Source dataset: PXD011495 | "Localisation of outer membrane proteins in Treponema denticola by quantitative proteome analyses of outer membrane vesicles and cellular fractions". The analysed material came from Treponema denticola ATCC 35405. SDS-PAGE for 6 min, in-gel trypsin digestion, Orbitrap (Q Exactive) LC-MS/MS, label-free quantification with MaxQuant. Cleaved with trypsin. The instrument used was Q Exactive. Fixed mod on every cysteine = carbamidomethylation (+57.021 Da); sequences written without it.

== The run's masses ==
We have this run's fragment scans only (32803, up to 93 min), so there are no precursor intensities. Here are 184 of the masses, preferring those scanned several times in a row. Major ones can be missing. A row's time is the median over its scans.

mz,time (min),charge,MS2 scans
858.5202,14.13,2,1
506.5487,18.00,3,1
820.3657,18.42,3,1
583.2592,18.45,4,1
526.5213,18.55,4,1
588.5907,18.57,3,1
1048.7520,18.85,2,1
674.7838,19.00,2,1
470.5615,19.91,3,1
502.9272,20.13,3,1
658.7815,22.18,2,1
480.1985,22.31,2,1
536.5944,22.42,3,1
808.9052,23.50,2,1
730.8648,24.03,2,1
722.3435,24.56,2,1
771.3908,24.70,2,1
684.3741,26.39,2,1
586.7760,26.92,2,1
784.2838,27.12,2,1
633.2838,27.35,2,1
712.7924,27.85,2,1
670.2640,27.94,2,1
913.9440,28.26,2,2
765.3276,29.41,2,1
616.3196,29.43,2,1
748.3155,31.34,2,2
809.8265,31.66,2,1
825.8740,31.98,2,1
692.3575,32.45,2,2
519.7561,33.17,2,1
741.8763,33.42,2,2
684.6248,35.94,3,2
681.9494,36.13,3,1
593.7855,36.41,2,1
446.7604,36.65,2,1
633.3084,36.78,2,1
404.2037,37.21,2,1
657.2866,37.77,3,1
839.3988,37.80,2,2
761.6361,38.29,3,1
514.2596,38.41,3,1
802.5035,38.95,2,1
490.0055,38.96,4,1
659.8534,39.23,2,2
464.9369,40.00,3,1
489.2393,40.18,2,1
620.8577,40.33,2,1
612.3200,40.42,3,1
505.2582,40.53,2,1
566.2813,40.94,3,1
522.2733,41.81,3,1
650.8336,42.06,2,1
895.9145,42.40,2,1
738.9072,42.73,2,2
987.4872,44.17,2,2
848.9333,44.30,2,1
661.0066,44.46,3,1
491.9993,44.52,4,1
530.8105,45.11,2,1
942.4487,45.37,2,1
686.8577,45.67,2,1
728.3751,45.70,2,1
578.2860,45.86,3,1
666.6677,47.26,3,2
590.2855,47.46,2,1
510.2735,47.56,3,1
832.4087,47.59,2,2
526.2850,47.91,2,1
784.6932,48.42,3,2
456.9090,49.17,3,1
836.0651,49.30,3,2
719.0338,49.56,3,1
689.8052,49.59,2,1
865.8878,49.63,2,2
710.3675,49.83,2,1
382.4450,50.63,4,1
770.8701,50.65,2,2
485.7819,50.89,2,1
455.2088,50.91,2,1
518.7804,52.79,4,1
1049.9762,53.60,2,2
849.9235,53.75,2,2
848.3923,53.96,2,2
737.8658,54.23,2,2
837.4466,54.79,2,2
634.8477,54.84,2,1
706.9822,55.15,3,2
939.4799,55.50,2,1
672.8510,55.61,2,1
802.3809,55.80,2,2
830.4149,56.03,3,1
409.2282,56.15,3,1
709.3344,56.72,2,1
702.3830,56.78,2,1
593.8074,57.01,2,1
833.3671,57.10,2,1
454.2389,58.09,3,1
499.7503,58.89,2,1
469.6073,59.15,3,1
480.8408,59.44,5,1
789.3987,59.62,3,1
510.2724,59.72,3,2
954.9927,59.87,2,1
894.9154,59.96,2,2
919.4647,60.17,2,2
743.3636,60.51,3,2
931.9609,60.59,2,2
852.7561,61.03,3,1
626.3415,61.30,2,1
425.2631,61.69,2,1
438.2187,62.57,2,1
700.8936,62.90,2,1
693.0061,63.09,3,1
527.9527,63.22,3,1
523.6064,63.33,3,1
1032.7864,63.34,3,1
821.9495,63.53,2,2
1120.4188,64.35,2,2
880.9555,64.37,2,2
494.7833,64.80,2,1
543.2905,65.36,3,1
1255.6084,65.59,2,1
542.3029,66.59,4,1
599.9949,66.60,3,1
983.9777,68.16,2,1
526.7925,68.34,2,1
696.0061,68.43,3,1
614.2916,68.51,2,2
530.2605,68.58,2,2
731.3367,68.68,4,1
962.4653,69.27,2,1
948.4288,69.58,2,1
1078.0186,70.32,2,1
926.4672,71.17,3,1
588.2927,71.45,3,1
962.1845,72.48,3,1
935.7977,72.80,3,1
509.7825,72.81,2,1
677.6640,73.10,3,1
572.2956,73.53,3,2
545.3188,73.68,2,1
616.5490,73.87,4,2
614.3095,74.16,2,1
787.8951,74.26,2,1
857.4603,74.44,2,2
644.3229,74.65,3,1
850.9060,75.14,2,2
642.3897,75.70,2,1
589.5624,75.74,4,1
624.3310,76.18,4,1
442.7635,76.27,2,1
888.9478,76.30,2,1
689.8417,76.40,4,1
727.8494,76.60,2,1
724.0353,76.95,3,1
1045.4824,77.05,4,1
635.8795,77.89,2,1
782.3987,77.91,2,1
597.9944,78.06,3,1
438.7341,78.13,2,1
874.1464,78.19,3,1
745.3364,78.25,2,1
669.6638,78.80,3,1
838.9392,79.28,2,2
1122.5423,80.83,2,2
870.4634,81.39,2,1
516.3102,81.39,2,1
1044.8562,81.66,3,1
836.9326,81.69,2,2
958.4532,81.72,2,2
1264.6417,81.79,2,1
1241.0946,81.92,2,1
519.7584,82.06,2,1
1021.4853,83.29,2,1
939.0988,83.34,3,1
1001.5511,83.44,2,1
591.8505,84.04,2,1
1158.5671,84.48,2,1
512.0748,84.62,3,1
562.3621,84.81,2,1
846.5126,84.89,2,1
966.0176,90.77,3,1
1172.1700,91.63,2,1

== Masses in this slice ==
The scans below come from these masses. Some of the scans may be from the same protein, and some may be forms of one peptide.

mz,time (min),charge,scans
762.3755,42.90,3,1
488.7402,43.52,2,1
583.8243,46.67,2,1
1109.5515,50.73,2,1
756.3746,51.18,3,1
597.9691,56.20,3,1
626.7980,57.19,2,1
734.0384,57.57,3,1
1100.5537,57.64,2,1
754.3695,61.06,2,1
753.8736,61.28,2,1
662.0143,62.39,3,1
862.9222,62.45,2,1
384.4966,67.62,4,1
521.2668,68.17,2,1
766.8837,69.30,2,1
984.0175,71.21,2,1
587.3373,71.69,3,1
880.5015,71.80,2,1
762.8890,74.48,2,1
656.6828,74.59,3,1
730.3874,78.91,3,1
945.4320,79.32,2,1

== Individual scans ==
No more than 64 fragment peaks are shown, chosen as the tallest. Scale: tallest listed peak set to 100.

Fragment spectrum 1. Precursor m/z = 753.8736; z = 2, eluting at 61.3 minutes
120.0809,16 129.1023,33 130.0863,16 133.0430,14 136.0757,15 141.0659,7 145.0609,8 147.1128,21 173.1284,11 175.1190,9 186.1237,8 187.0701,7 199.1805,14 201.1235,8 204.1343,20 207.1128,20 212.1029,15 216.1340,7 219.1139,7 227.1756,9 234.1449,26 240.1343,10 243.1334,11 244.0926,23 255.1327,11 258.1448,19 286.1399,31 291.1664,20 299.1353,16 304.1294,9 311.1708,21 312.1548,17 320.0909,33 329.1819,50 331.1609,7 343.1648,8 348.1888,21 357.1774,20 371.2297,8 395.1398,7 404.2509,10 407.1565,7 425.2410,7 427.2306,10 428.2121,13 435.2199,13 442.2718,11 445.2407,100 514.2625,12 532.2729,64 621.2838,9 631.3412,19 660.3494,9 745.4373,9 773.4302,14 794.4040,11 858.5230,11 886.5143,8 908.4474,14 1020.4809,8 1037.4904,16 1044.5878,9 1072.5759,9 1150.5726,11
Candidate peptides:
#1 ADGLLENYVSPNSK 0.99
Protein: ABC transporter, periplasmic substrate-binding protein (TDE_0386, Q73QQ7)
Assignments: 147.11 (y1+ +K); 234.14 (y2+ +S); 348.19 (y3+ +N); 445.24 (y4+ +P); 532.27 (y5+ +S); 631.34 (y6+ +V); 794.40 (y7+ +Y); 908.45 (y8+ +N); 1037.49 (y9+ +E); 1150.57 (y10+ +L); 187.07 (b2+ +AD); 244.09 (b3+ +G); 357.18 (b4+ +L); 129.10 (y1-H2O+); 130.09 (y1-NH3+); 216.13 (y2-H2O+); 331.16 (y3-NH3+); 427.23 (y4-H2O+); 428.21 (y4-NH3+); 514.26 (y5-H2O+); 329.18 (a4+); 199.18 (int(LL-CO)); 212.10 (int(PN)); 227.18 (int(LL)); 243.13 (int(LE)); 286.14 (int(DGL)); 299.14 (int(SPN)); 407.16 (int(ENY)); 136.08 (imm. Y)

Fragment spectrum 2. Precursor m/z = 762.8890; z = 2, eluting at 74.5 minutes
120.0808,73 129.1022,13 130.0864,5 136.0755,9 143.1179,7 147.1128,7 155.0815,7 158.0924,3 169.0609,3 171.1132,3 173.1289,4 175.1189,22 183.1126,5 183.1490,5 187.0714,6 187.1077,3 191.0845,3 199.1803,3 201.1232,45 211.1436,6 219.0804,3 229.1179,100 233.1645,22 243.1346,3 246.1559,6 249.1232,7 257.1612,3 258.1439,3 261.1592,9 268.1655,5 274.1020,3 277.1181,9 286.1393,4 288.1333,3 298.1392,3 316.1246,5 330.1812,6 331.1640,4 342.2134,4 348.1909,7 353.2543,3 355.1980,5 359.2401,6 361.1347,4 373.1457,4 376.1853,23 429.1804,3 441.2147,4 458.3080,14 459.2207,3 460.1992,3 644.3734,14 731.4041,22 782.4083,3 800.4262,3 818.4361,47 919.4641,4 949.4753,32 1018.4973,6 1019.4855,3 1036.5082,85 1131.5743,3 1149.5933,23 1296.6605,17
Candidate peptides:
#1 VEFLSMSSGEVLAR 0.99
Protein: ABC transporter, periplasmic substrate-binding protein (TDE_0386, Q73QQ7)
Assignments: 175.12 (y1+ +R); 246.16 (y2+ +A); 359.24 (y3+ +L); 458.31 (y4+ +V); 644.37 (y6+ +GE); 731.40 (y7+ +S); 818.44 (y8+ +S); 949.48 (y9+ +M); 1036.51 (y10+ +S); 1149.59 (y11+ +L); 1296.66 (y12+ +F); 229.12 (b2+ +VE); 376.19 (b3+ +F); 158.09 (y1-NH3+); 342.21 (y3-NH3+); 800.43 (y8-H2O+); 1018.50 (y10-H2O+); 1019.49 (y10-NH3+); 1131.57 (y11-H2O+); 201.12 (a2+); 348.19 (a3+); 169.06 (int(GE-H2O)); 187.07 (int(GE)); 191.08 (int(SM-CO)); 219.08 (int(SM)); 233.16 (int(FL-CO)); 249.12 (int(EF-CO)); 261.16 (int(FL)); 274.10 (int(SGE)); 277.12 (int(EF)); 286.14 (int(GEV)); 361.13 (int(SSGE)); 120.08 (imm. F)

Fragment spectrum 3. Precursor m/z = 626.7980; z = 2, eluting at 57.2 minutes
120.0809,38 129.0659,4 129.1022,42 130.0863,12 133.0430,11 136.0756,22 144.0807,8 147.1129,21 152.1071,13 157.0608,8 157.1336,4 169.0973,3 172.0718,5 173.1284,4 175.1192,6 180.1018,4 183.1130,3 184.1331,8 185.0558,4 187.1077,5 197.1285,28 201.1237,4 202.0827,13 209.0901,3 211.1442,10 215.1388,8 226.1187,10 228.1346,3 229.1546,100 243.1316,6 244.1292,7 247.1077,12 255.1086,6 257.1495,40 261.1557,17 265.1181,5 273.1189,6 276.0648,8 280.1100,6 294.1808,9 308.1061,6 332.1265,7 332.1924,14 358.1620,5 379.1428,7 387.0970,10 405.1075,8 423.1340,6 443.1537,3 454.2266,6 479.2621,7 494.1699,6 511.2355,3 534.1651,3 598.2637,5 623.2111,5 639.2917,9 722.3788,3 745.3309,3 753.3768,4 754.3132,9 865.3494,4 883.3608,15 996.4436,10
Candidate peptides: no reliable match

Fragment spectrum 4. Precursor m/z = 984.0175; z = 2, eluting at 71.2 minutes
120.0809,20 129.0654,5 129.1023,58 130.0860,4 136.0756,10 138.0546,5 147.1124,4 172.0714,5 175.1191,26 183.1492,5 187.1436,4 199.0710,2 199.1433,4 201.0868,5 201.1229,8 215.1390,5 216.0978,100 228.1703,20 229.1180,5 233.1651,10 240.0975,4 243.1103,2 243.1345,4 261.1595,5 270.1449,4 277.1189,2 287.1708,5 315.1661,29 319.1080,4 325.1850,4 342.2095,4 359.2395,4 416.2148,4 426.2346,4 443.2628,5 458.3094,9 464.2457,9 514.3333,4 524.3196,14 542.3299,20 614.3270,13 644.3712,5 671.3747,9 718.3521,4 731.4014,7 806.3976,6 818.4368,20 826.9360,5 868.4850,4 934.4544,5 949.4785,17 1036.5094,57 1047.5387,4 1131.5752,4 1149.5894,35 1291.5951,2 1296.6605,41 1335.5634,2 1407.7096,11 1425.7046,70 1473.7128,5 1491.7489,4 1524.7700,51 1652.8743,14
Compared with scan 2, the neutral mass is about 442.26 Da heavier. Shared peaks include that scan's y1+, y3+, y4+, y6+, y7+, y9+, y10+ and y12+. Shifted by that mass: scan 2's b2+ to 671.37 (b6+ here), b3+ to 818.44 (b7+ here).
Candidate peptides:
#1 TNVKVEFLSMSSGEVLAR 0.99
Protein: ABC transporter, periplasmic substrate-binding protein (TDE_0386, Q73QQ7)
Assignments: 175.12 (y1+ +R); 359.24 (y3+ +LA); 458.31 (y4+ +V); 644.37 (y6+ +GE); 731.40 (y7+ +S); 949.48 (y9+ +MS); 1036.51 (y10+ +S); 1296.66 (y12+ +FL); 1425.70 (y13+ +E); 1524.77 (y14+ +V); 1652.87 (y15+ +K); 826.94 (y15++); 216.10 (b2+ +TN); 315.17 (b3+ +V); 443.26 (b4+ +K); 542.33 (b5+ +V); 671.37 (b6+ +E); 818.44 (b7+ +F); 1149.59 (b10+ +LSM); 342.21 (y3-NH3+); 199.07 (b2-NH3+); 426.23 (b4-NH3+); 524.32 (b5-H2O+); 1131.58 (b10-H2O+); 287.17 (a3+); 514.33 (a5+); 201.12 (int(LS)); 228.17 (int(VK)); 229.12 (int(VE)); 233.17 (int(FL-CO)); 261.16 (int(FL)); 277.12 (int(EF)); 120.08 (imm. F)

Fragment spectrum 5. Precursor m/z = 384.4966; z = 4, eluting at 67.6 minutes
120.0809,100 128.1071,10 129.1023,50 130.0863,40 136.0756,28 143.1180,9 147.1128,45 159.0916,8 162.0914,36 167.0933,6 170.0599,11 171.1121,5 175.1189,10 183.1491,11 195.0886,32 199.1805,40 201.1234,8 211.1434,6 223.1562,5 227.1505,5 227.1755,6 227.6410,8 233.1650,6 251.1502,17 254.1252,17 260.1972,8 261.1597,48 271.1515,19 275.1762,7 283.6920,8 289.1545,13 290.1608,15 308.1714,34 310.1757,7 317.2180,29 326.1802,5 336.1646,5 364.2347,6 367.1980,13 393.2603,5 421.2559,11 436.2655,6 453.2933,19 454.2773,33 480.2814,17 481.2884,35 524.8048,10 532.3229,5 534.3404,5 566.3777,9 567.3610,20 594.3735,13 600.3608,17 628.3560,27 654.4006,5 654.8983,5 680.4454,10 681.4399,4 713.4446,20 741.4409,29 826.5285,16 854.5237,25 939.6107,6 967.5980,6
Candidate peptides:
#1 LINRPLFLLHGIK isolated at M+1 0.98
Protein: Peptidase S9 prolyl oligopeptidase catalytic domain-containing protein (TDE_0192, Q73R99)
Assignments: 147.11 (y1+ +K); 260.20 (y2+ +I); 317.22 (y3+ +G); 454.28 (y4+ +H); 227.64 (y4++); 567.36 (y5+ +L); 680.45 (y6+ +L); 654.40 (y11++); 227.18 (b2+ +LI); 594.37 (b5+ +NRP); 854.52 (b7+ +LF); 129.10 (y1-H2O+); 130.09 (y1-NH3+); 436.27 (y4-H2O+); 199.18 (a2+); 566.38 (a5+); 826.53 (a7+); 308.17 (int(LHG)); 364.23 (int(LLH)); 421.26 (int(LLHG)); 481.29 (int(INRP)); 120.08 (imm. F); 654.90 (y11++ 13C)

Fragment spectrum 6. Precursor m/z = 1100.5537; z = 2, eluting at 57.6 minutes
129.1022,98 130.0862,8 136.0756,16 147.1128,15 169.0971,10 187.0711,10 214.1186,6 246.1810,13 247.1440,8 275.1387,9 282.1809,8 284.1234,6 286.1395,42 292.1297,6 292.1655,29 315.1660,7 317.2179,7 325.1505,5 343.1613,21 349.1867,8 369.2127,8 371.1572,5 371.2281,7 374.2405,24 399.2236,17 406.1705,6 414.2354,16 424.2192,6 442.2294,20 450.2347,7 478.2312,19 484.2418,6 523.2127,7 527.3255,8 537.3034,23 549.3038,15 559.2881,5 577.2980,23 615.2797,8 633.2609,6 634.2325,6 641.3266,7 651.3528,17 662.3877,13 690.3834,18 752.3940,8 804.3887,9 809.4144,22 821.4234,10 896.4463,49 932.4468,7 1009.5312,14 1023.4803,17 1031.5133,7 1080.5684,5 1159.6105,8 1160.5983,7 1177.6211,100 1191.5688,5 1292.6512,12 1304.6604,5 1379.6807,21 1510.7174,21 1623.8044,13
Candidate peptides:
#1 YKGEVIMSDPAISGTNYGAVK 0.99
Protein: ABC transporter, periplasmic substrate-binding protein (TDE_0386, Q73QQ7)
Assignments: 147.11 (y1+ +K); 246.18 (y2+ +V); 317.22 (y3+ +A); 374.24 (y4+ +G); 537.30 (y5+ +Y); 752.39 (y7+ +TN); 809.41 (y8+ +G); 896.45 (y9+ +S); 1009.53 (y10+ +I); 1080.57 (y11+ +A); 1177.62 (y12+ +P); 1292.65 (y13+ +D); 1379.68 (y14+ +S); 1510.72 (y15+ +M); 1623.80 (y16+ +I); 292.17 (b2+ +YK); 349.19 (b3+ +G); 478.23 (b4+ +E); 577.30 (b5+ +V); 690.38 (b6+ +I); 821.42 (b7+ +M); 1023.48 (b9+ +SD); 1191.57 (b11+ +PA); 1304.66 (b12+ +I); 129.10 (y1-H2O+); 130.09 (y1-NH3+); 1159.61 (y12-H2O+); 1160.60 (y12-NH3+); 275.14 (b2-NH3+); 559.29 (b5-H2O+); 804.39 (b7-NH3+); 450.23 (a4+); 549.30 (a5+); 662.39 (a6+); 169.10 (int(PA)); 187.07 (int(GE)); 282.18 (int(PAI)); 284.12 (int(DPA)); 286.14 (int(GEV)); 292.13 (int(YGA)); 315.17 (int(KGE)); 369.21 (int(PAIS)); 371.16 (int(SDPA)); 399.22 (int(GEVI)); 406.17 (int(NYGA)); 414.24 (int(KGEV)); 136.08 (imm. Y)

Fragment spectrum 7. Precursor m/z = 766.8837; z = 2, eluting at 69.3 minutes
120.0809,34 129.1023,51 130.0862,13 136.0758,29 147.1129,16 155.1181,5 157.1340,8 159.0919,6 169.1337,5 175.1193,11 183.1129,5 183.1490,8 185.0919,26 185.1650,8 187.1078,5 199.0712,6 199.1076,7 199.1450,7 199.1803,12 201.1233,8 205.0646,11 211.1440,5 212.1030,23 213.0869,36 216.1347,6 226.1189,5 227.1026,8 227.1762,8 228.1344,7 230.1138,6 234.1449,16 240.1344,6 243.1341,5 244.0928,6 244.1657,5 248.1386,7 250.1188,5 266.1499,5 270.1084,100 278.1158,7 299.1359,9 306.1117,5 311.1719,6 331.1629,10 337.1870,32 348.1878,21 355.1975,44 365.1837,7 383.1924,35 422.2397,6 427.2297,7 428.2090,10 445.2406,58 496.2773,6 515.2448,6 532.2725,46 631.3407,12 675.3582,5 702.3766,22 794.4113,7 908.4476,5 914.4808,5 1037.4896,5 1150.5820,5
Against scan 1, this peptide measures about 26.02 Da heavier. Shared peaks include scan 1's y3+, y4+, y5+, y6+, y7+, y8+, y9+ and y10+. Moved by the same mass: scan 1's b2+ to 213.09, b3+ to 270.11, b4+ to 383.19.
Candidate peptides:
#1 (+26)-ADGLLENYVSPNSK 0.90
Protein: ABC transporter, periplasmic substrate-binding protein (TDE_0386, Q73QQ7)
Assignments: 147.11 (y1+ +K); 234.14 (y2+ +S); 348.19 (y3+ +N); 445.24 (y4+ +P); 532.27 (y5+ +S); 631.34 (y6+ +V); 794.41 (y7+ +Y); 908.45 (y8+ +N); 1037.49 (y9+ +E); 1150.58 (y10+ +L); 213.09 (b2+ +(+26)-AD); 270.11 (b3+ +G); 383.19 (b4+ +L); 496.28 (b5+ +L); 129.10 (y1-H2O+); 130.09 (y1-NH3+); 216.13 (y2-H2O+); 331.16 (y3-NH3+); 427.23 (y4-H2O+); 515.24 (y5-NH3+); 365.18 (b4-H2O+); 185.09 (a2+); 355.20 (a4+); 187.11 (int(VS)); 199.18 (int(LL-CO)); 212.10 (int(PN)); 227.18 (int(LL)); 243.13 (int(LE)); 244.09 (int(EN)); 250.12 (int(NY-CO)); 278.12 (int(NY)); 299.14 (int(SPN)); 136.08 (imm. Y)

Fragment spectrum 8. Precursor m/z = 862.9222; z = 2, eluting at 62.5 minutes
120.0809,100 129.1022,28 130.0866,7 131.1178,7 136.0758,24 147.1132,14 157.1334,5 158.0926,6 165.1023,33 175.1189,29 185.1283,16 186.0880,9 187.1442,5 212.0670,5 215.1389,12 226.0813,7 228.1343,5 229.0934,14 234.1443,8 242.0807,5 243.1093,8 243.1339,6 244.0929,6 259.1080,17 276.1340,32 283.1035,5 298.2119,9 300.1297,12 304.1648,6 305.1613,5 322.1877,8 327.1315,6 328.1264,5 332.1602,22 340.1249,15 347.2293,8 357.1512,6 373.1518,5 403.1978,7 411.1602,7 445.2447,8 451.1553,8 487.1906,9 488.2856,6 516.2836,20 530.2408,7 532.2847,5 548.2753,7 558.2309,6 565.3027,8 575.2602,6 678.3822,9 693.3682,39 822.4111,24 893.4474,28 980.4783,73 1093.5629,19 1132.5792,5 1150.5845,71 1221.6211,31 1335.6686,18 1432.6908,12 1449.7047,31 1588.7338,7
Candidate peptides:
#1 FQNNAGLSAEGSNLFR 0.99
Protein: Flagellar basal-body rod protein FlgG (flgG-2, Q73NZ3)
Assignments: 175.12 (y1+ +R); 322.19 (y2+ +F); 693.37 (y6+); 822.41 (y7+ +E); 893.45 (y8+ +A); 980.48 (y9+ +S); 1093.56 (y10+ +L); 1150.58 (y11+ +G); 1221.62 (y12+ +A); 1335.67 (y13+ +N); 1449.70 (y14+ +N); 276.13 (b2+ +FQ); 575.26 (b5+ +NNA); 158.09 (y1-NH3+); 305.16 (y2-NH3+); 532.28 (y4-NH3+); 1132.58 (y11-H2O+); 1432.69 (y14-NH3+); 259.11 (b2-NH3+); 373.15 (b3-NH3+); 487.19 (b4-NH3+); 558.23 (b5-NH3+); 186.09 (int(NA)); 228.13 (int(NL)); 229.09 (int(NN)); 243.11 (int(QN)); 300.13 (int(NNA)); 357.15 (int(QNN)); 120.08 (imm. F)

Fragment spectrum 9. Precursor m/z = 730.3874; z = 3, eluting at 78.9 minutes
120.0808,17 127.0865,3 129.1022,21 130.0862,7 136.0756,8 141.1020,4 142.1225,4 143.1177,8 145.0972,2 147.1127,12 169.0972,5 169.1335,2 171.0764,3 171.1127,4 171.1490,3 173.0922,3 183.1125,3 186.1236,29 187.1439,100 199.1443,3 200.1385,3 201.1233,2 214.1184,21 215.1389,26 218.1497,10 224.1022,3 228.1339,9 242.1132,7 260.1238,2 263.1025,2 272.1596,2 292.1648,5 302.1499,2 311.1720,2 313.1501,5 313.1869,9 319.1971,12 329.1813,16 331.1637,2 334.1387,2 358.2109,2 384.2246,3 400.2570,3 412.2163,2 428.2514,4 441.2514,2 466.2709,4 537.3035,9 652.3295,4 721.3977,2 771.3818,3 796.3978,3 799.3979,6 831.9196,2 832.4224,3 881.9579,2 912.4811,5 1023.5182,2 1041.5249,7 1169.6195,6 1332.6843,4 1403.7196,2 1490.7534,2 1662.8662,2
Candidate peptides:
#1 TLNVVATSAYKELFDAFTAK 0.99
Protein: ABC transporter, periplasmic substrate-binding protein (TDE_0386, Q73QQ7)
Assignments: 147.11 (y1+ +K); 218.15 (y2+ +A); 319.20 (y3+ +T); 466.27 (y4+ +F); 537.30 (y5+ +A); 652.33 (y6+ +D); 799.40 (y7+ +F); 912.48 (y8+ +L); 1041.52 (y9+ +E); 1169.62 (y10+ +K); 1332.68 (y11+ +Y); 1403.72 (y12+ +A); 1490.75 (y13+ +S); 796.40 (y14++ +T); 831.92 (y15++ +A); 215.14 (b2+ +TL); 329.18 (b3+ +N); 428.25 (b4+ +V); 129.10 (y1-H2O+); 130.09 (y1-NH3+); 200.14 (y2-H2O+); 201.12 (y2-NH3+); 1023.52 (y9-H2O+); 311.17 (b3-H2O+); 187.14 (a2+); 400.26 (a4+); 143.12 (int(VA-CO)); 145.10 (int(AT-CO)); 171.11 (int(VA)); 171.15 (int(VV-CO)); 173.09 (int(AT)); 186.12 (int(NV-CO)); 199.14 (int(VV)); 214.12 (int(NV)); 228.13 (int(LN)); 242.11 (int(ATS-H2O)); 260.12 (int(ATS)); 263.10 (int(FD)); 272.16 (int(VAT)); 292.16 (int(YK)); 313.19 (int(NVV)); 331.16 (int(ATSA)); 334.14 (int(FDA)); 384.22 (int(NVVA)); 120.08 (imm. F); 136.08 (imm. Y); 832.42 (y15++ 13C)

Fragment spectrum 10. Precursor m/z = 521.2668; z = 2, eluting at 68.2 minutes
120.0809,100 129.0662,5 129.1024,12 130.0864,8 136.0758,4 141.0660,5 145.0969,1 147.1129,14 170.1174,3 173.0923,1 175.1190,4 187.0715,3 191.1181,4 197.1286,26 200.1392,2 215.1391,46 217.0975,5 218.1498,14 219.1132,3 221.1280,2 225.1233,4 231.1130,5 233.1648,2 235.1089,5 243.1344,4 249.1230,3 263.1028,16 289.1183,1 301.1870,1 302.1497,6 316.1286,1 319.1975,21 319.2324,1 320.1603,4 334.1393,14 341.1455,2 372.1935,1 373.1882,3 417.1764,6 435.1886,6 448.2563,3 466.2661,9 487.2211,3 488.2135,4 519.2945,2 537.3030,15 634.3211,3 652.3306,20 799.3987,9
Compared with scan 9, the neutral mass is about 1147.62 Da lighter. The peaks in common include scan 9's y1+, y2+, y3+, y4+, y5+, y6+ and y7+.
Candidate peptides:
#1 ELFDAFTAK 0.99
Protein: ABC transporter, periplasmic substrate-binding protein (TDE_0386, Q73QQ7)
Assignments: 147.11 (y1+ +K); 218.15 (y2+ +A); 319.20 (y3+ +T); 466.27 (y4+ +F); 537.30 (y5+ +A); 652.33 (y6+ +D); 799.40 (y7+ +F); 243.13 (b2+ +EL); 129.10 (y1-H2O+); 130.09 (y1-NH3+); 200.14 (y2-H2O+); 301.19 (y3-H2O+); 448.26 (y4-H2O+); 519.29 (y5-H2O+); 634.32 (y6-H2O+); 225.12 (b2-H2O+); 372.19 (b3-H2O+); 487.22 (b4-H2O+); 215.14 (a2+); 145.10 (int(TA-CO)); 173.09 (int(TA)); 187.07 (int(DA)); 191.12 (int(AF-CO)); 219.11 (int(AF)); 221.13 (int(FT-CO)); 231.11 (int(FT-H2O)); 235.11 (int(FD-CO)); 249.12 (int(FT)); 263.10 (int(FD)); 302.15 (int(AFT-H2O)); 320.16 (int(AFT)); 334.14 (int(FDA)); 435.19 (int(DAFT)); 120.08 (imm. F)

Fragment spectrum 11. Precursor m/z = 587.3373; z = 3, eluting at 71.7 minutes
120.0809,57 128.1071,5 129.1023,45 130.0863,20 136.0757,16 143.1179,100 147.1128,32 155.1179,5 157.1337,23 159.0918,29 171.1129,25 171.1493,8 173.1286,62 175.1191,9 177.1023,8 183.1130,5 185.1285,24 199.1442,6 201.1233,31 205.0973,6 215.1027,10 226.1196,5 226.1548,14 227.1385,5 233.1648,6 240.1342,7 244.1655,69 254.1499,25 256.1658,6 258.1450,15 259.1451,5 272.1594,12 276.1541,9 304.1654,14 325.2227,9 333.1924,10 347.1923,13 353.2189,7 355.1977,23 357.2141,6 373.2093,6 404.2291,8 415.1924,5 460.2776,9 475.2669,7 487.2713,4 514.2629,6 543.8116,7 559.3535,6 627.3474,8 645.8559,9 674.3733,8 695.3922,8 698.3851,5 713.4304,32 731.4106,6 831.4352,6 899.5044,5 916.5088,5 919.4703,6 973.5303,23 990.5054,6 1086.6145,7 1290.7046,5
Candidate peptides:
#1 GITVVGFIGNKDVLAEK 0.99
Protein: ABC transporter, periplasmic substrate-binding protein (TDE_0386, Q73QQ7)
Assignments: 147.11 (y1+ +K); 276.15 (y2+ +E); 347.19 (y3+ +A); 460.28 (y4+ +L); 559.35 (y5+ +V); 674.37 (y6+ +D); 916.51 (y8+ +NK); 973.53 (y9+ +G); 487.27 (y9++); 1290.70 (y12+ +GFI); 645.86 (y12++); 695.39 (y13++ +V); 171.11 (b2+ +GI); 272.16 (b3+ +T); 1086.61 (b11+); 543.81 (b11++); 129.10 (y1-H2O+); 130.09 (y1-NH3+); 258.15 (y2-H2O+); 254.15 (b3-H2O+); 353.22 (b4-H2O+); 143.12 (a2+); 244.17 (a3+); 157.13 (int(LA-CO)); 171.15 (int(VV-CO)); 173.13 (int(TV-CO)); 177.10 (int(GF-CO)); 183.11 (int(TV-H2O)); 185.13 (int(LA)); 199.14 (int(VV)); 201.12 (int(TV)); 205.10 (int(GF)); 215.10 (int(DV)); 256.17 (int(VVG)); 304.17 (int(VGF)); 357.21 (int(TVVG)); 415.19 (int(GNKD)); 120.08 (imm. F)

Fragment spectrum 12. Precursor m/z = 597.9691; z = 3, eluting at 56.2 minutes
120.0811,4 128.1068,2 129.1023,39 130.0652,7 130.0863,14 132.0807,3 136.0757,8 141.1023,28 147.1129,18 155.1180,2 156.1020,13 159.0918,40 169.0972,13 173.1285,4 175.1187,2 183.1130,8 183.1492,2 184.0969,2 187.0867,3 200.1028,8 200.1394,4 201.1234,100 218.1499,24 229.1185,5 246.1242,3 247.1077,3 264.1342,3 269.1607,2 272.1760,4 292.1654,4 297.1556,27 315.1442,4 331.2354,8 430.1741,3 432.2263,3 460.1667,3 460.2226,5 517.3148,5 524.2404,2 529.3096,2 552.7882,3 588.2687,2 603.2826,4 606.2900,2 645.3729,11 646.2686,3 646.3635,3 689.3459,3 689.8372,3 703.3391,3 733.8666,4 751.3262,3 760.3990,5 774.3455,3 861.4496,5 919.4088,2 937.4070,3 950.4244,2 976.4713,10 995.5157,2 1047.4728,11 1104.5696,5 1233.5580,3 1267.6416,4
Candidate peptides:
#1 DIPAQYKDTDGAWIAK 0.99
Protein: ABC transporter, periplasmic substrate-binding protein (TDE_0386, Q73QQ7)
Assignments: 147.11 (y1+ +K); 218.15 (y2+ +A); 331.24 (y3+ +I); 517.31 (y4+ +W); 645.37 (y6+ +GA); 760.40 (y7+ +D); 861.45 (y8+ +T); 976.47 (y9+ +D); 1104.57 (y10+ +K); 552.79 (y10++); 1267.64 (y11+ +Y); 733.87 (y13++ +AQ); 229.12 (b2+ +DI); 129.10 (y1-H2O+); 130.09 (y1-NH3+); 200.14 (y2-H2O+); 689.35 (y12-H2O++); 689.84 (y12-NH3++); 201.12 (a2+); 141.10 (int(PA-CO)); 169.10 (int(PA)); 200.10 (int(AQ)); 292.17 (int(YK)); 297.16 (int(PAQ)); 315.14 (int(GAW)); 430.17 (int(DGAW)); 460.22 (int(PAQY)); 703.34 (int(PAQYKD)); 136.08 (imm. Y); 159.09 (imm. W)

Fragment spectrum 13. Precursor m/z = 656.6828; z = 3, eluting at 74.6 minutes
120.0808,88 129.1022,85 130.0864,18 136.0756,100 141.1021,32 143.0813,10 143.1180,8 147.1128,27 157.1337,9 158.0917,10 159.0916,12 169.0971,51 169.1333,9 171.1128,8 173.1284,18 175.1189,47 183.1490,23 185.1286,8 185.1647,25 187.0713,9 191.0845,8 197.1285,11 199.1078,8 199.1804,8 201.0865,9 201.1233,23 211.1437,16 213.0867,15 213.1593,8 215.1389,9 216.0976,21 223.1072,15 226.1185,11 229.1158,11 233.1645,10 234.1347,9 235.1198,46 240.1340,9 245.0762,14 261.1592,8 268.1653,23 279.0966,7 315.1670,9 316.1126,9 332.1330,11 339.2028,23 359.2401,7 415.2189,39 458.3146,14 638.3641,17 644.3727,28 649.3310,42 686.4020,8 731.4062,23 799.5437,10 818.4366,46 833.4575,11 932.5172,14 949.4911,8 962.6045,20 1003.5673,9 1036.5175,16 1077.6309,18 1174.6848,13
Candidate peptides:
#1 TNVKVEFLSMSSGEVLAR isolated at M+1 0.99
Protein: ABC transporter, periplasmic substrate-binding protein (TDE_0386, Q73QQ7)
Assignments: 175.12 (y1+ +R); 359.24 (y3+ +LA); 458.31 (y4+ +V); 644.37 (y6+ +GE); 731.41 (y7+ +S); 1036.52 (y10+ +SMS); 216.10 (b2+ +TN); 315.17 (b3+ +V); 818.44 (b7+); 158.09 (y1-NH3+); 120.08 (imm. F)

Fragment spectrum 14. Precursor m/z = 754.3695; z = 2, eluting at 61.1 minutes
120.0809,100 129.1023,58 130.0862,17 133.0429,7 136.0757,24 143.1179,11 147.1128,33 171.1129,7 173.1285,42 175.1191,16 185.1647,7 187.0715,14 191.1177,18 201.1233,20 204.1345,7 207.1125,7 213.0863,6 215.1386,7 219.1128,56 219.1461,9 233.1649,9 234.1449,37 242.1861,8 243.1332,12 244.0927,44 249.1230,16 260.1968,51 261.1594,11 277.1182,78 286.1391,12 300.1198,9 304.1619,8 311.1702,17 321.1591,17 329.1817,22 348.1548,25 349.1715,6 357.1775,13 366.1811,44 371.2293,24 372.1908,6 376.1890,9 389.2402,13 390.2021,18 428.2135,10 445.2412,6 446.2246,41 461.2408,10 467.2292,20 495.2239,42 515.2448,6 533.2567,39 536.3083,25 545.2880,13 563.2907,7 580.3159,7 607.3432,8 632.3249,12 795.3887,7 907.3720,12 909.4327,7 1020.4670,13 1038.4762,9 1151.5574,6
Against scan 1, this peptide measures about 0.99 Da heavier. Recurring here: that scan's b2+, b3+, b4+, y1+ and y2+. Moved by the same mass: that scan's y3+ to 349.17, y4+ to 446.22, y5+ to 533.26, y6+ to 632.32, y7+ to 795.39.
Candidate peptides:
#1 ADGLLENYVSPN(deam)SK 0.99
Protein: ABC transporter, periplasmic substrate-binding protein (TDE_0386, Q73QQ7)
Assignments: 147.11 (y1+ +K); 234.14 (y2+ +S); 349.17 (y3+ +N(deam)); 446.22 (y4+ +P); 533.26 (y5+ +S); 632.32 (y6+ +V); 795.39 (y7+ +Y); 909.43 (y8+ +N); 1038.48 (y9+ +E); 1151.56 (y10+ +L); 187.07 (b2+ +AD); 244.09 (b3+ +G); 357.18 (b4+ +L); 129.10 (y1-H2O+); 130.09 (y1-NH3+); 428.21 (y4-H2O+); 515.24 (y5-H2O+); 1020.47 (y9-H2O+); 329.18 (a4+); 286.14 (int(DGL)); 300.12 (int(SPN(deam))); 136.08 (imm. Y)

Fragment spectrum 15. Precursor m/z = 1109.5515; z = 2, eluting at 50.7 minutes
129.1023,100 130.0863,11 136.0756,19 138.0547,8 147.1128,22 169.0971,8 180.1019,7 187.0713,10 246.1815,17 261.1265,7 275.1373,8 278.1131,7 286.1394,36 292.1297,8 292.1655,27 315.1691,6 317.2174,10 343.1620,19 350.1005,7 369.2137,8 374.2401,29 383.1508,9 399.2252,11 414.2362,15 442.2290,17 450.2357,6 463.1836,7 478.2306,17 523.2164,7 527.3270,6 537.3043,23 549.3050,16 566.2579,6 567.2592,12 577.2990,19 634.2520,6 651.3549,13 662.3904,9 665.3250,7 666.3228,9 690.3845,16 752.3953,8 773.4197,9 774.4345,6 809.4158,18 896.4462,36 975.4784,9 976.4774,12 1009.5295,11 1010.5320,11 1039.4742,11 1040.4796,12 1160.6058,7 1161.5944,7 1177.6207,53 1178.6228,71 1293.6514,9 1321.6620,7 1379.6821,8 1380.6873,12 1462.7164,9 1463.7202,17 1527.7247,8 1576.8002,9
Candidate peptides:
#1 YKGEVIM(ox)SDPAISGTNYGAVK isolated at M+2 0.99
Protein: ABC transporter, periplasmic substrate-binding protein (TDE_0386, Q73QQ7)
Assignments: 147.11 (y1+ +K); 246.18 (y2+ +V); 317.22 (y3+ +A); 374.24 (y4+ +G); 537.30 (y5+ +Y); 752.40 (y7+ +TN); 809.42 (y8+ +G); 896.45 (y9+ +S); 1009.53 (y10+ +I); 1177.62 (y12+ +PA); 1379.68 (y14+ +SD); 292.17 (b2+ +YK); 478.23 (b4+ +GE); 577.30 (b5+ +V); 690.38 (b6+ +I); 1039.47 (b9+ +M(ox)SD); 129.10 (y1-H2O+); 130.09 (y1-NH3+); 1160.61 (y12-NH3+); 1462.72 (y15-CH4SO+); 275.14 (b2-NH3+); 773.42 (b7-CH4SO+); 975.48 (b9-CH4SO+); 450.24 (a4+); 549.31 (a5+); 662.39 (a6+); 286.14 (int(GEV)); 292.13 (int(YGA)); 315.17 (int(KGE)); 350.10 (int(M(ox)SD)); 369.21 (int(PAIS)); 399.23 (int(GEVI)); 414.24 (int(KGEV)); 463.18 (int(IM(ox)SD)); 136.08 (imm. Y); 976.48 (b9-CH4SO+ 13C); 1010.53 (y10+ 13C); 1040.48 (b9+ 13C); 1178.62 (y12+ 13C); 1380.69 (y14+ 13C); 1463.72 (y15-CH4SO+ 13C)

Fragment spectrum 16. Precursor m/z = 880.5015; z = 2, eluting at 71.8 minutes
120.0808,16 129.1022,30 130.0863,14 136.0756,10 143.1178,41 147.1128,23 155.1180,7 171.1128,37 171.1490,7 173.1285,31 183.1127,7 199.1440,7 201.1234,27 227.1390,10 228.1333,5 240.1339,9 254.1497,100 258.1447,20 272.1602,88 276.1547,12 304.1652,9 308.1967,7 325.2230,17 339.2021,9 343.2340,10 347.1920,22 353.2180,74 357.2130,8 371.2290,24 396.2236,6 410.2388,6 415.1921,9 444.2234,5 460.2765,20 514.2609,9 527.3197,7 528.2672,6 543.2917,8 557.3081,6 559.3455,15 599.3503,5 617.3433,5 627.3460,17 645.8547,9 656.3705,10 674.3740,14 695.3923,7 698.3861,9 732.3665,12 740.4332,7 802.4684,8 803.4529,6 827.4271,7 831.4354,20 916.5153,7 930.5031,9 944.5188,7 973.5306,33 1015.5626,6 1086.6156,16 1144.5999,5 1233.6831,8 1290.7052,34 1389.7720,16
Same neutral mass as scan 11, in a different charge state and at about the same time. Shared peaks include scan 11's y3+, y4+, y5+, y8+, y9+, y12+, y12++ and y13++.
Candidate peptides:
#1 GITVVGFIGNKDVLAEK 0.99
Protein: ABC transporter, periplasmic substrate-binding protein (TDE_0386, Q73QQ7)
Assignments: 147.11 (y1+ +K); 276.15 (y2+ +E); 347.19 (y3+ +A); 460.28 (y4+ +L); 559.35 (y5+ +V); 802.47 (y7+ +KD); 916.52 (y8+ +N); 973.53 (y9+ +G); 1233.68 (y11+ +FI); 617.34 (y11++); 1290.71 (y12+ +G); 645.85 (y12++); 1389.77 (y13+ +V); 695.39 (y13++); 171.11 (b2+ +GI); 272.16 (b3+ +T); 371.23 (b4+ +V); 527.32 (b6+ +VG); 129.10 (y1-H2O+); 130.09 (y1-NH3+); 258.14 (y2-H2O+); 254.15 (b3-H2O+); 353.22 (b4-H2O+); 656.37 (b7-H2O+); 143.12 (a2+); 343.23 (a4+); 171.15 (int(VV-CO)); 173.13 (int(TV-CO)); 183.11 (int(TV-H2O)); 199.14 (int(VV)); 201.12 (int(TV)); 304.17 (int(VGF)); 357.21 (int(TVVG)); 415.19 (int(GNKD)); 120.08 (imm. F)

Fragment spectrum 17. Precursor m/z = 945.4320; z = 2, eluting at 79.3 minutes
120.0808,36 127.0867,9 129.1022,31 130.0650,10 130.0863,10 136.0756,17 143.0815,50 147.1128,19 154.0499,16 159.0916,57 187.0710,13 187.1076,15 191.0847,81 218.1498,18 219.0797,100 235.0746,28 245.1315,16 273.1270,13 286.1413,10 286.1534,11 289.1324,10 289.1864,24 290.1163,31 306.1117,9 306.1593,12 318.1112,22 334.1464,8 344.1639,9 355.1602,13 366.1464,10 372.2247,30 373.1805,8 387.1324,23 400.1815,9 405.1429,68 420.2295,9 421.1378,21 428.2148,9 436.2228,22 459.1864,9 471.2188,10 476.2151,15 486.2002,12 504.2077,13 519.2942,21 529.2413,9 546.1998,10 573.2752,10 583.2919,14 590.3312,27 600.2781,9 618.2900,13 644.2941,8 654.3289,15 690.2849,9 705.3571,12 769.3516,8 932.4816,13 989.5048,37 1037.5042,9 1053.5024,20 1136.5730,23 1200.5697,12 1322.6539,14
Candidate peptides:
#1 SMADVWFGGGLDAFM(ox)AAK 0.99
Protein: ABC transporter, periplasmic substrate-binding protein (TDE_0386, Q73QQ7)
Assignments: 147.11 (y1+ +K); 218.15 (y2+ +A); 289.19 (y3+ +A); 436.22 (y4+ +M(ox)); 583.29 (y5+ +F); 654.33 (y6+ +A); 769.35 (y7+ +D); 1053.50 (y11+); 1200.57 (y12+ +F); 219.08 (b2+ +SM); 290.12 (b3+ +A); 405.14 (b4+ +D); 504.21 (b5+ +V); 690.28 (b6+ +W); 129.10 (y1-H2O+); 130.09 (y1-NH3+); 372.22 (y4-CH4SO+); 519.29 (y5-CH4SO+); 590.33 (y6-CH4SO+); 705.36 (y7-CH4SO+); 932.48 (y10-CH4SO+); 989.50 (y11-CH4SO+); 1136.57 (y12-CH4SO+); 1322.65 (y13-CH4SO+); 387.13 (b4-H2O+); 486.20 (b5-H2O+); 191.08 (a2+); 476.22 (a5+); 143.08 (int(AA)); 187.07 (int(AD)); 286.14 (int(ADV)); 286.15 (int(VW)); 318.11 (int(MAD)); 366.15 (int(AFM(ox))); 120.08 (imm. F); 159.09 (imm. W)

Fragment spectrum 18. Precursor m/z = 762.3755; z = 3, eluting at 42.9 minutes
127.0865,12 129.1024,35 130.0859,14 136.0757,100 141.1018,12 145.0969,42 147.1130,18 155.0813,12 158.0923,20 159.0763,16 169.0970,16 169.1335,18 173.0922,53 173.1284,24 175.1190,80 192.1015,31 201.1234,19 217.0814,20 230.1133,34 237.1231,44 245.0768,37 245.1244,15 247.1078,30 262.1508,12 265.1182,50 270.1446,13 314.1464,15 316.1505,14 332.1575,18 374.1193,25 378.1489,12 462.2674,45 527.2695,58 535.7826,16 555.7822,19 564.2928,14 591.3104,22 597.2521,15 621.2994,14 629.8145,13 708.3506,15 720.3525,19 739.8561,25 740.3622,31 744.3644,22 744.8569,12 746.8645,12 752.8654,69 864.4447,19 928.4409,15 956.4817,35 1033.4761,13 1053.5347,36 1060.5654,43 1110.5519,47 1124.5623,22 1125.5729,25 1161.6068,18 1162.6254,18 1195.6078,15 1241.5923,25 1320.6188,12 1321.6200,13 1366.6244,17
Candidate peptides:
#1 TAGTPATEDTITPVGVQM(ox)GHGAR isolated at M+2 0.60
#2 other 0.40
Protein: Flagellar basal-body rod protein FlgG (flgG-2, Q73NZ3), if the peptide is right
Assignments: 175.12 (y1+ +R); 928.44 (y9+); 1124.56 (y11+ +PV); 173.09 (b2+ +TA); 230.11 (b3+ +G); 158.09 (y1-NH3+); 708.35 (y7-CH4SO+); 864.44 (y9-CH4SO+); 1060.57 (y11-CH4SO+); 1161.61 (y12-CH4SO+); 155.08 (b2-H2O+); 145.10 (a2+); 1125.57 (y11+ 13C)

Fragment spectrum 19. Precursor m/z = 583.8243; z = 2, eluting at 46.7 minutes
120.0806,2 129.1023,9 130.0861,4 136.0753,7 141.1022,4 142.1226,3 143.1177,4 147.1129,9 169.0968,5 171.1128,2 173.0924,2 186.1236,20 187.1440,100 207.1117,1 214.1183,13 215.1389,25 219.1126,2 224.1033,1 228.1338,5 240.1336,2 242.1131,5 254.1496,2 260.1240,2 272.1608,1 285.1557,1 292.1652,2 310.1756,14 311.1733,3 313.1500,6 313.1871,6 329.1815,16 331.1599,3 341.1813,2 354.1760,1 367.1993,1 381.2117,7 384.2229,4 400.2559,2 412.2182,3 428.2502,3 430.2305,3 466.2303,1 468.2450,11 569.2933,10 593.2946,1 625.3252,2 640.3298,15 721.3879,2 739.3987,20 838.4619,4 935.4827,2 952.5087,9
Against scan 9, the neutral mass is about 1022.51 Da lighter. Recurring here: that scan's b2+, b3+, b4+ and y1+. Shifted by that mass: scan 9's y11+ to 310.18 (y2+ here), y12+ to 381.21 (y3+ here), y13+ to 468.25 (y4+ here).
Candidate peptides:
#1 TLNVVATSAYK 0.99
Protein: ABC transporter, periplasmic substrate-binding protein (TDE_0386, Q73QQ7)
Assignments: 147.11 (y1+ +K); 310.18 (y2+ +Y); 381.21 (y3+ +A); 468.25 (y4+ +S); 569.29 (y5+ +T); 640.33 (y6+ +A); 739.40 (y7+ +V); 838.46 (y8+ +V); 952.51 (y9+ +N); 215.14 (b2+ +TL); 329.18 (b3+ +N); 428.25 (b4+ +V); 129.10 (y1-H2O+); 130.09 (y1-NH3+); 292.17 (y2-H2O+); 721.39 (y7-H2O+); 935.48 (y9-NH3+); 311.17 (b3-H2O+); 187.14 (a2+); 400.26 (a4+); 143.12 (int(VA-CO)); 171.11 (int(VA)); 173.09 (int(AT)); 186.12 (int(NV-CO)); 214.12 (int(NV)); 228.13 (int(LN)); 242.11 (int(ATS-H2O)); 254.15 (int(VAT-H2O)); 260.12 (int(ATS)); 272.16 (int(VAT)); 313.19 (int(NVV)); 331.16 (int(ATSA)); 384.22 (int(NVVA)); 136.08 (imm. Y)

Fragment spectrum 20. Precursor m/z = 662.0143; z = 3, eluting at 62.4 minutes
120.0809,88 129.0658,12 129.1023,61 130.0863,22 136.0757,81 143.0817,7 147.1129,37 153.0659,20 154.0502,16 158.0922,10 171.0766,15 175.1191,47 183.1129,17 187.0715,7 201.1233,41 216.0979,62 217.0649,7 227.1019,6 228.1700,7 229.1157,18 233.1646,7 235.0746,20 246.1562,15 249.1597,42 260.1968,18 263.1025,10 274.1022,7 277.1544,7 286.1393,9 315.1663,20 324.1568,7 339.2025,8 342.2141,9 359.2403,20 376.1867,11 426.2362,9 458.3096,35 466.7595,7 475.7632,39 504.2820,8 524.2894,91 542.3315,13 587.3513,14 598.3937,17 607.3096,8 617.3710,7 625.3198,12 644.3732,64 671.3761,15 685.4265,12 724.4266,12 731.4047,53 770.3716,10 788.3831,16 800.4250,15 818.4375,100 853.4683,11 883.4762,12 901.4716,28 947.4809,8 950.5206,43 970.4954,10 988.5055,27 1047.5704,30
Candidate peptides:
#1 TNVKVEFLSM(ox)SSGEVLAR isolated at M+1 0.99
Protein: ABC transporter, periplasmic substrate-binding protein (TDE_0386, Q73QQ7)
Assignments: 175.12 (y1+ +R); 246.16 (y2+ +A); 359.24 (y3+ +L); 458.31 (y4+ +V); 587.35 (y5+ +E); 644.37 (y6+ +G); 731.40 (y7+ +S); 216.10 (b2+ +TN); 315.17 (b3+ +V); 542.33 (b5+ +KV); 671.38 (b6+ +E); 818.44 (b7+ +F); 158.09 (y1-NH3+); 342.21 (y3-NH3+); 901.47 (y9-CH4SO+); 988.51 (y10-CH4SO+); 426.24 (b4-NH3+); 800.43 (b7-H2O+); 274.10 (int(SGE)); 286.14 (int(GEV)); 376.19 (int(VEF)); 504.28 (int(KVEF)); 120.08 (imm. F)

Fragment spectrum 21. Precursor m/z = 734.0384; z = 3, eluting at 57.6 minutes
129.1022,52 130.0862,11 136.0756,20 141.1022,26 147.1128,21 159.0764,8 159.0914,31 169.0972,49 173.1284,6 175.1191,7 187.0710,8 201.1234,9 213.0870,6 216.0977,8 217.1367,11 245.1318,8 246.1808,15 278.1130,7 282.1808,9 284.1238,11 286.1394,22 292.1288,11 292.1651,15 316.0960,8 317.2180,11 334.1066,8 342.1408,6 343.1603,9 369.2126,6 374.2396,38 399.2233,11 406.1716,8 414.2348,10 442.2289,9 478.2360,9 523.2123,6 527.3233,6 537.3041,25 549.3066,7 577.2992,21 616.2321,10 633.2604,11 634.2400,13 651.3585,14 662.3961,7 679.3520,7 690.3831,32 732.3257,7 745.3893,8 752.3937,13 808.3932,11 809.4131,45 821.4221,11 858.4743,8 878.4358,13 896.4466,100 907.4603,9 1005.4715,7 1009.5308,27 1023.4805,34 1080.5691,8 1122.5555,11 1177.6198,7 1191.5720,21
The same neutral mass as scan 6, in a different charge state and at about the same time. Shared peaks include that scan's y4+, y5+, y7+, y8+, y9+, y10+, y11+ and y12+.
Candidate peptides:
#1 YKGEVIMSDPAISGTNYGAVK 0.99
Protein: ABC transporter, periplasmic substrate-binding protein (TDE_0386, Q73QQ7)
Assignments: 147.11 (y1+ +K); 246.18 (y2+ +V); 317.22 (y3+ +A); 374.24 (y4+ +G); 537.30 (y5+ +Y); 752.39 (y7+ +TN); 809.41 (y8+ +G); 896.45 (y9+ +S); 1009.53 (y10+ +I); 1080.57 (y11+ +A); 1177.62 (y12+ +P); 292.17 (b2+ +YK); 577.30 (b5+ +GEV); 690.38 (b6+ +I); 821.42 (b7+ +M); 1023.48 (b9+ +SD); 1191.57 (b11+ +PA); 129.10 (y1-H2O+); 130.09 (y1-NH3+); 878.44 (y9-H2O+); 1005.47 (b9-H2O+); 549.31 (a5+); 141.10 (int(PA-CO)); 169.10 (int(PA)); 173.13 (int(IS-CO)); 187.07 (int(GE)); 201.12 (int(IS)); 213.09 (int(DP)); 216.10 (int(TN)); 217.14 (int(IM-CO)); 245.13 (int(IM)); 278.11 (int(NY)); 282.18 (int(PAI)); 284.12 (int(DPA)); 286.14 (int(GEV)); 292.13 (int(YGA)); 316.10 (int(MSD-H2O)); 334.11 (int(MSD)); 369.21 (int(PAIS)); 399.22 (int(GEVI)); 406.17 (int(NYGA)); 414.23 (int(KGEV)); 136.08 (imm. Y)
Another precursor seems to contribute: SAWSQVENVYQR, 2+, precursor 733.85. Ions: 159.08 (b2+); 175.12 (y1+); 679.35 (y5+); 808.39 (y6+); 907.46 (y7+); 1122.56 (y9+)

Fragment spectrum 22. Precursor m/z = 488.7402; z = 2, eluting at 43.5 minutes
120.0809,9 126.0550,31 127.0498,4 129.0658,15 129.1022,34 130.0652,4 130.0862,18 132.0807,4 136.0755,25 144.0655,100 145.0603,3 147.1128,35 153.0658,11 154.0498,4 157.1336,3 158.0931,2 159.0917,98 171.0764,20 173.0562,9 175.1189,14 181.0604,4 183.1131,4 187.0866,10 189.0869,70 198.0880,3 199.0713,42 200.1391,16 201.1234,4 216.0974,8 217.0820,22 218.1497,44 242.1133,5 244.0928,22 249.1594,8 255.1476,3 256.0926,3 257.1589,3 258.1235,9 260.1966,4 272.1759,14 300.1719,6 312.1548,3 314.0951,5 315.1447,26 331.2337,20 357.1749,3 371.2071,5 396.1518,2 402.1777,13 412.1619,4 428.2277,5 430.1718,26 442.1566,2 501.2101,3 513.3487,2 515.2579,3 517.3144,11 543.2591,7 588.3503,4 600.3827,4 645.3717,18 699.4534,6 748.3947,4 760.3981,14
Compared with scan 12, the neutral mass is about 815.42 Da lighter. Shared peaks include that scan's y1+, y2+, y3+, y4+, y6+ and y7+.
Candidate peptides:
#1 DTDGAWIAK 0.99
Protein: ABC transporter, periplasmic substrate-binding protein (TDE_0386, Q73QQ7)
Assignments: 147.11 (y1+ +K); 218.15 (y2+ +A); 331.23 (y3+ +I); 517.31 (y4+ +W); 588.35 (y5+ +A); 645.37 (y6+ +G); 760.40 (y7+ +D); 217.08 (b2+ +DT); 129.10 (y1-H2O+); 130.09 (y1-NH3+); 200.14 (y2-H2O+); 201.12 (y2-NH3+); 199.07 (b2-H2O+); 314.10 (b3-H2O+); 442.16 (b5-H2O+); 189.09 (a2+); 129.07 (int(GA)); 145.06 (int(DG-CO)); 173.06 (int(DG)); 244.09 (int(DGA)); 258.12 (int(AW)); 272.18 (int(WI-CO)); 300.17 (int(WI)); 315.14 (int(GAW)); 371.21 (int(AWI)); 428.23 (int(GAWI)); 430.17 (int(DGAW)); 159.09 (imm. W)

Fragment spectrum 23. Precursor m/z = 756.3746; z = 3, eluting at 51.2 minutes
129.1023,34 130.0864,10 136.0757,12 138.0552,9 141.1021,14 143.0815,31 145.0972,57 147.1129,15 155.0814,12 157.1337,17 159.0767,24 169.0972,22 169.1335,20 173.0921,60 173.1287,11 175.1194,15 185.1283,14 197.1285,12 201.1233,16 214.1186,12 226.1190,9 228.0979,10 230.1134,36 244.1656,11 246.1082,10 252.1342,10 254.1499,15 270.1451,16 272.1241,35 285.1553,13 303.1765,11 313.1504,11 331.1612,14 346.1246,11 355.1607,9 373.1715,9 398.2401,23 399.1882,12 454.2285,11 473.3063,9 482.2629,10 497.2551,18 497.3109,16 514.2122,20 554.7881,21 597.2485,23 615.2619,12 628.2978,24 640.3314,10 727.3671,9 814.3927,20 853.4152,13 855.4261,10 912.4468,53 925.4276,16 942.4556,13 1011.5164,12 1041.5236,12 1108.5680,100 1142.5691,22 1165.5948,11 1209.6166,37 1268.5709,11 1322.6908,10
Candidate peptides:
#1 TAGTPATEDTITPVGVQMGHGAR 0.98
Protein: Flagellar basal-body rod protein FlgG (flgG-2, Q73NZ3)
Assignments: 175.12 (y1+ +R); 303.18 (y3+ +GA); 497.26 (y5+ +GH); 628.30 (y6+ +M); 855.43 (y8+ +VQ); 912.45 (y9+ +G); 1011.52 (y10+ +V); 1108.57 (y11+ +P); 554.79 (y11++); 1209.62 (y12+ +T); 1322.69 (y13+ +I); 173.09 (b2+ +TA); 230.11 (b3+ +G); 331.16 (b4+ +T); 155.08 (b2-H2O+); 313.15 (b4-H2O+); 145.10 (a2+); 141.10 (int(PA-CO)); 159.08 (int(GT)); 169.10 (int(PA)); 169.13 (int(PV-CO)); 197.13 (int(PV)); 252.13 (int(TPA-H2O)); 254.15 (int(PVG)); 270.15 (int(TPA)); 285.16 (int(GVQ)); 346.12 (int(TED)); 399.19 (int(PATE)); 514.21 (int(PATED)); 615.26 (int(PATEDT))

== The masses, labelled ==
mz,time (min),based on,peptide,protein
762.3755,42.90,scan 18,TAGTPATEDTITPVGVQM(ox)GHGAR isolated at M+2 (uncertain),"flgG-2, if the peptide is right"
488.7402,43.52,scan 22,DTDGAWIAK,"ABC transporter, periplasmic substrate-binding protein (Q73QQ7)"
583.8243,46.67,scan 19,TLNVVATSAYK,"ABC transporter, periplasmic substrate-binding protein (Q73QQ7)"
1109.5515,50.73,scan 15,YKGEVIM(ox)SDPAISGTNYGAVK isolated at M+2,"ABC transporter, periplasmic substrate-binding protein (Q73QQ7)"
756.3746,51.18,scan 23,TAGTPATEDTITPVGVQMGHGAR,flgG-2
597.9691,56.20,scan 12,DIPAQYKDTDGAWIAK,"ABC transporter, periplasmic substrate-binding protein (Q73QQ7)"
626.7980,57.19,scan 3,not assigned,-
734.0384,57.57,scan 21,YKGEVIMSDPAISGTNYGAVK,"ABC transporter, periplasmic substrate-binding protein (Q73QQ7)"
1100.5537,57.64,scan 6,YKGEVIMSDPAISGTNYGAVK,"ABC transporter, periplasmic substrate-binding protein (Q73QQ7)"
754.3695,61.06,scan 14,ADGLLENYVSPN(deam)SK,"ABC transporter, periplasmic substrate-binding protein (Q73QQ7)"
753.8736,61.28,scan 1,ADGLLENYVSPNSK,"ABC transporter, periplasmic substrate-binding protein (Q73QQ7)"
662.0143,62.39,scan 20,TNVKVEFLSM(ox)SSGEVLAR isolated at M+1,"ABC transporter, periplasmic substrate-binding protein (Q73QQ7)"
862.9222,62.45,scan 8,FQNNAGLSAEGSNLFR,flgG-2
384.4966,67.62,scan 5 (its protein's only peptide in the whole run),LINRPLFLLHGIK isolated at M+1,Peptidase S9 prolyl oligopeptidase catalytic domain-containing protein (Q73R99) (rests on one peptide)
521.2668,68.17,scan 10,ELFDAFTAK,"ABC transporter, periplasmic substrate-binding protein (Q73QQ7)"
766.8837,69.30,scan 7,(+26)-ADGLLENYVSPNSK,"ABC transporter, periplasmic substrate-binding protein (Q73QQ7)"
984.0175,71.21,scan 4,TNVKVEFLSMSSGEVLAR,"ABC transporter, periplasmic substrate-binding protein (Q73QQ7)"
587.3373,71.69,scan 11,GITVVGFIGNKDVLAEK,"ABC transporter, periplasmic substrate-binding protein (Q73QQ7)"
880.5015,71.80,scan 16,GITVVGFIGNKDVLAEK,"ABC transporter, periplasmic substrate-binding protein (Q73QQ7)"
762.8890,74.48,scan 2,VEFLSMSSGEVLAR,"ABC transporter, periplasmic substrate-binding protein (Q73QQ7)"
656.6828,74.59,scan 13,TNVKVEFLSMSSGEVLAR isolated at M+1,"ABC transporter, periplasmic substrate-binding protein (Q73QQ7)"
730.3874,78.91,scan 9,TLNVVATSAYKELFDAFTAK,"ABC transporter, periplasmic substrate-binding protein (Q73QQ7)"
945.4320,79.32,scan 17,SMADVWFGGGLDAFM(ox)AAK,"ABC transporter, periplasmic substrate-binding protein (Q73QQ7)"

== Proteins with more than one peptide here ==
- Scans 1, 2, 4, 6, 7, 9, 10, 11, 12, 13, 14, 15, 16, 17, 19, 20, 21 and 22: 11 peptides of ABC transporter, periplasmic substrate-binding protein (TDE_0386, Q73QQ7). These scans cover residues 35-72, 79-143 and 159-179 of its 338 residues.
- Scans 8 and 23: 2 peptides of Flagellar basal-body rod protein FlgG (flgG-2, Q73NZ3). These scans cover residues 51-73 and 180-195 of its 264 residues. Scan 18 may belong here too.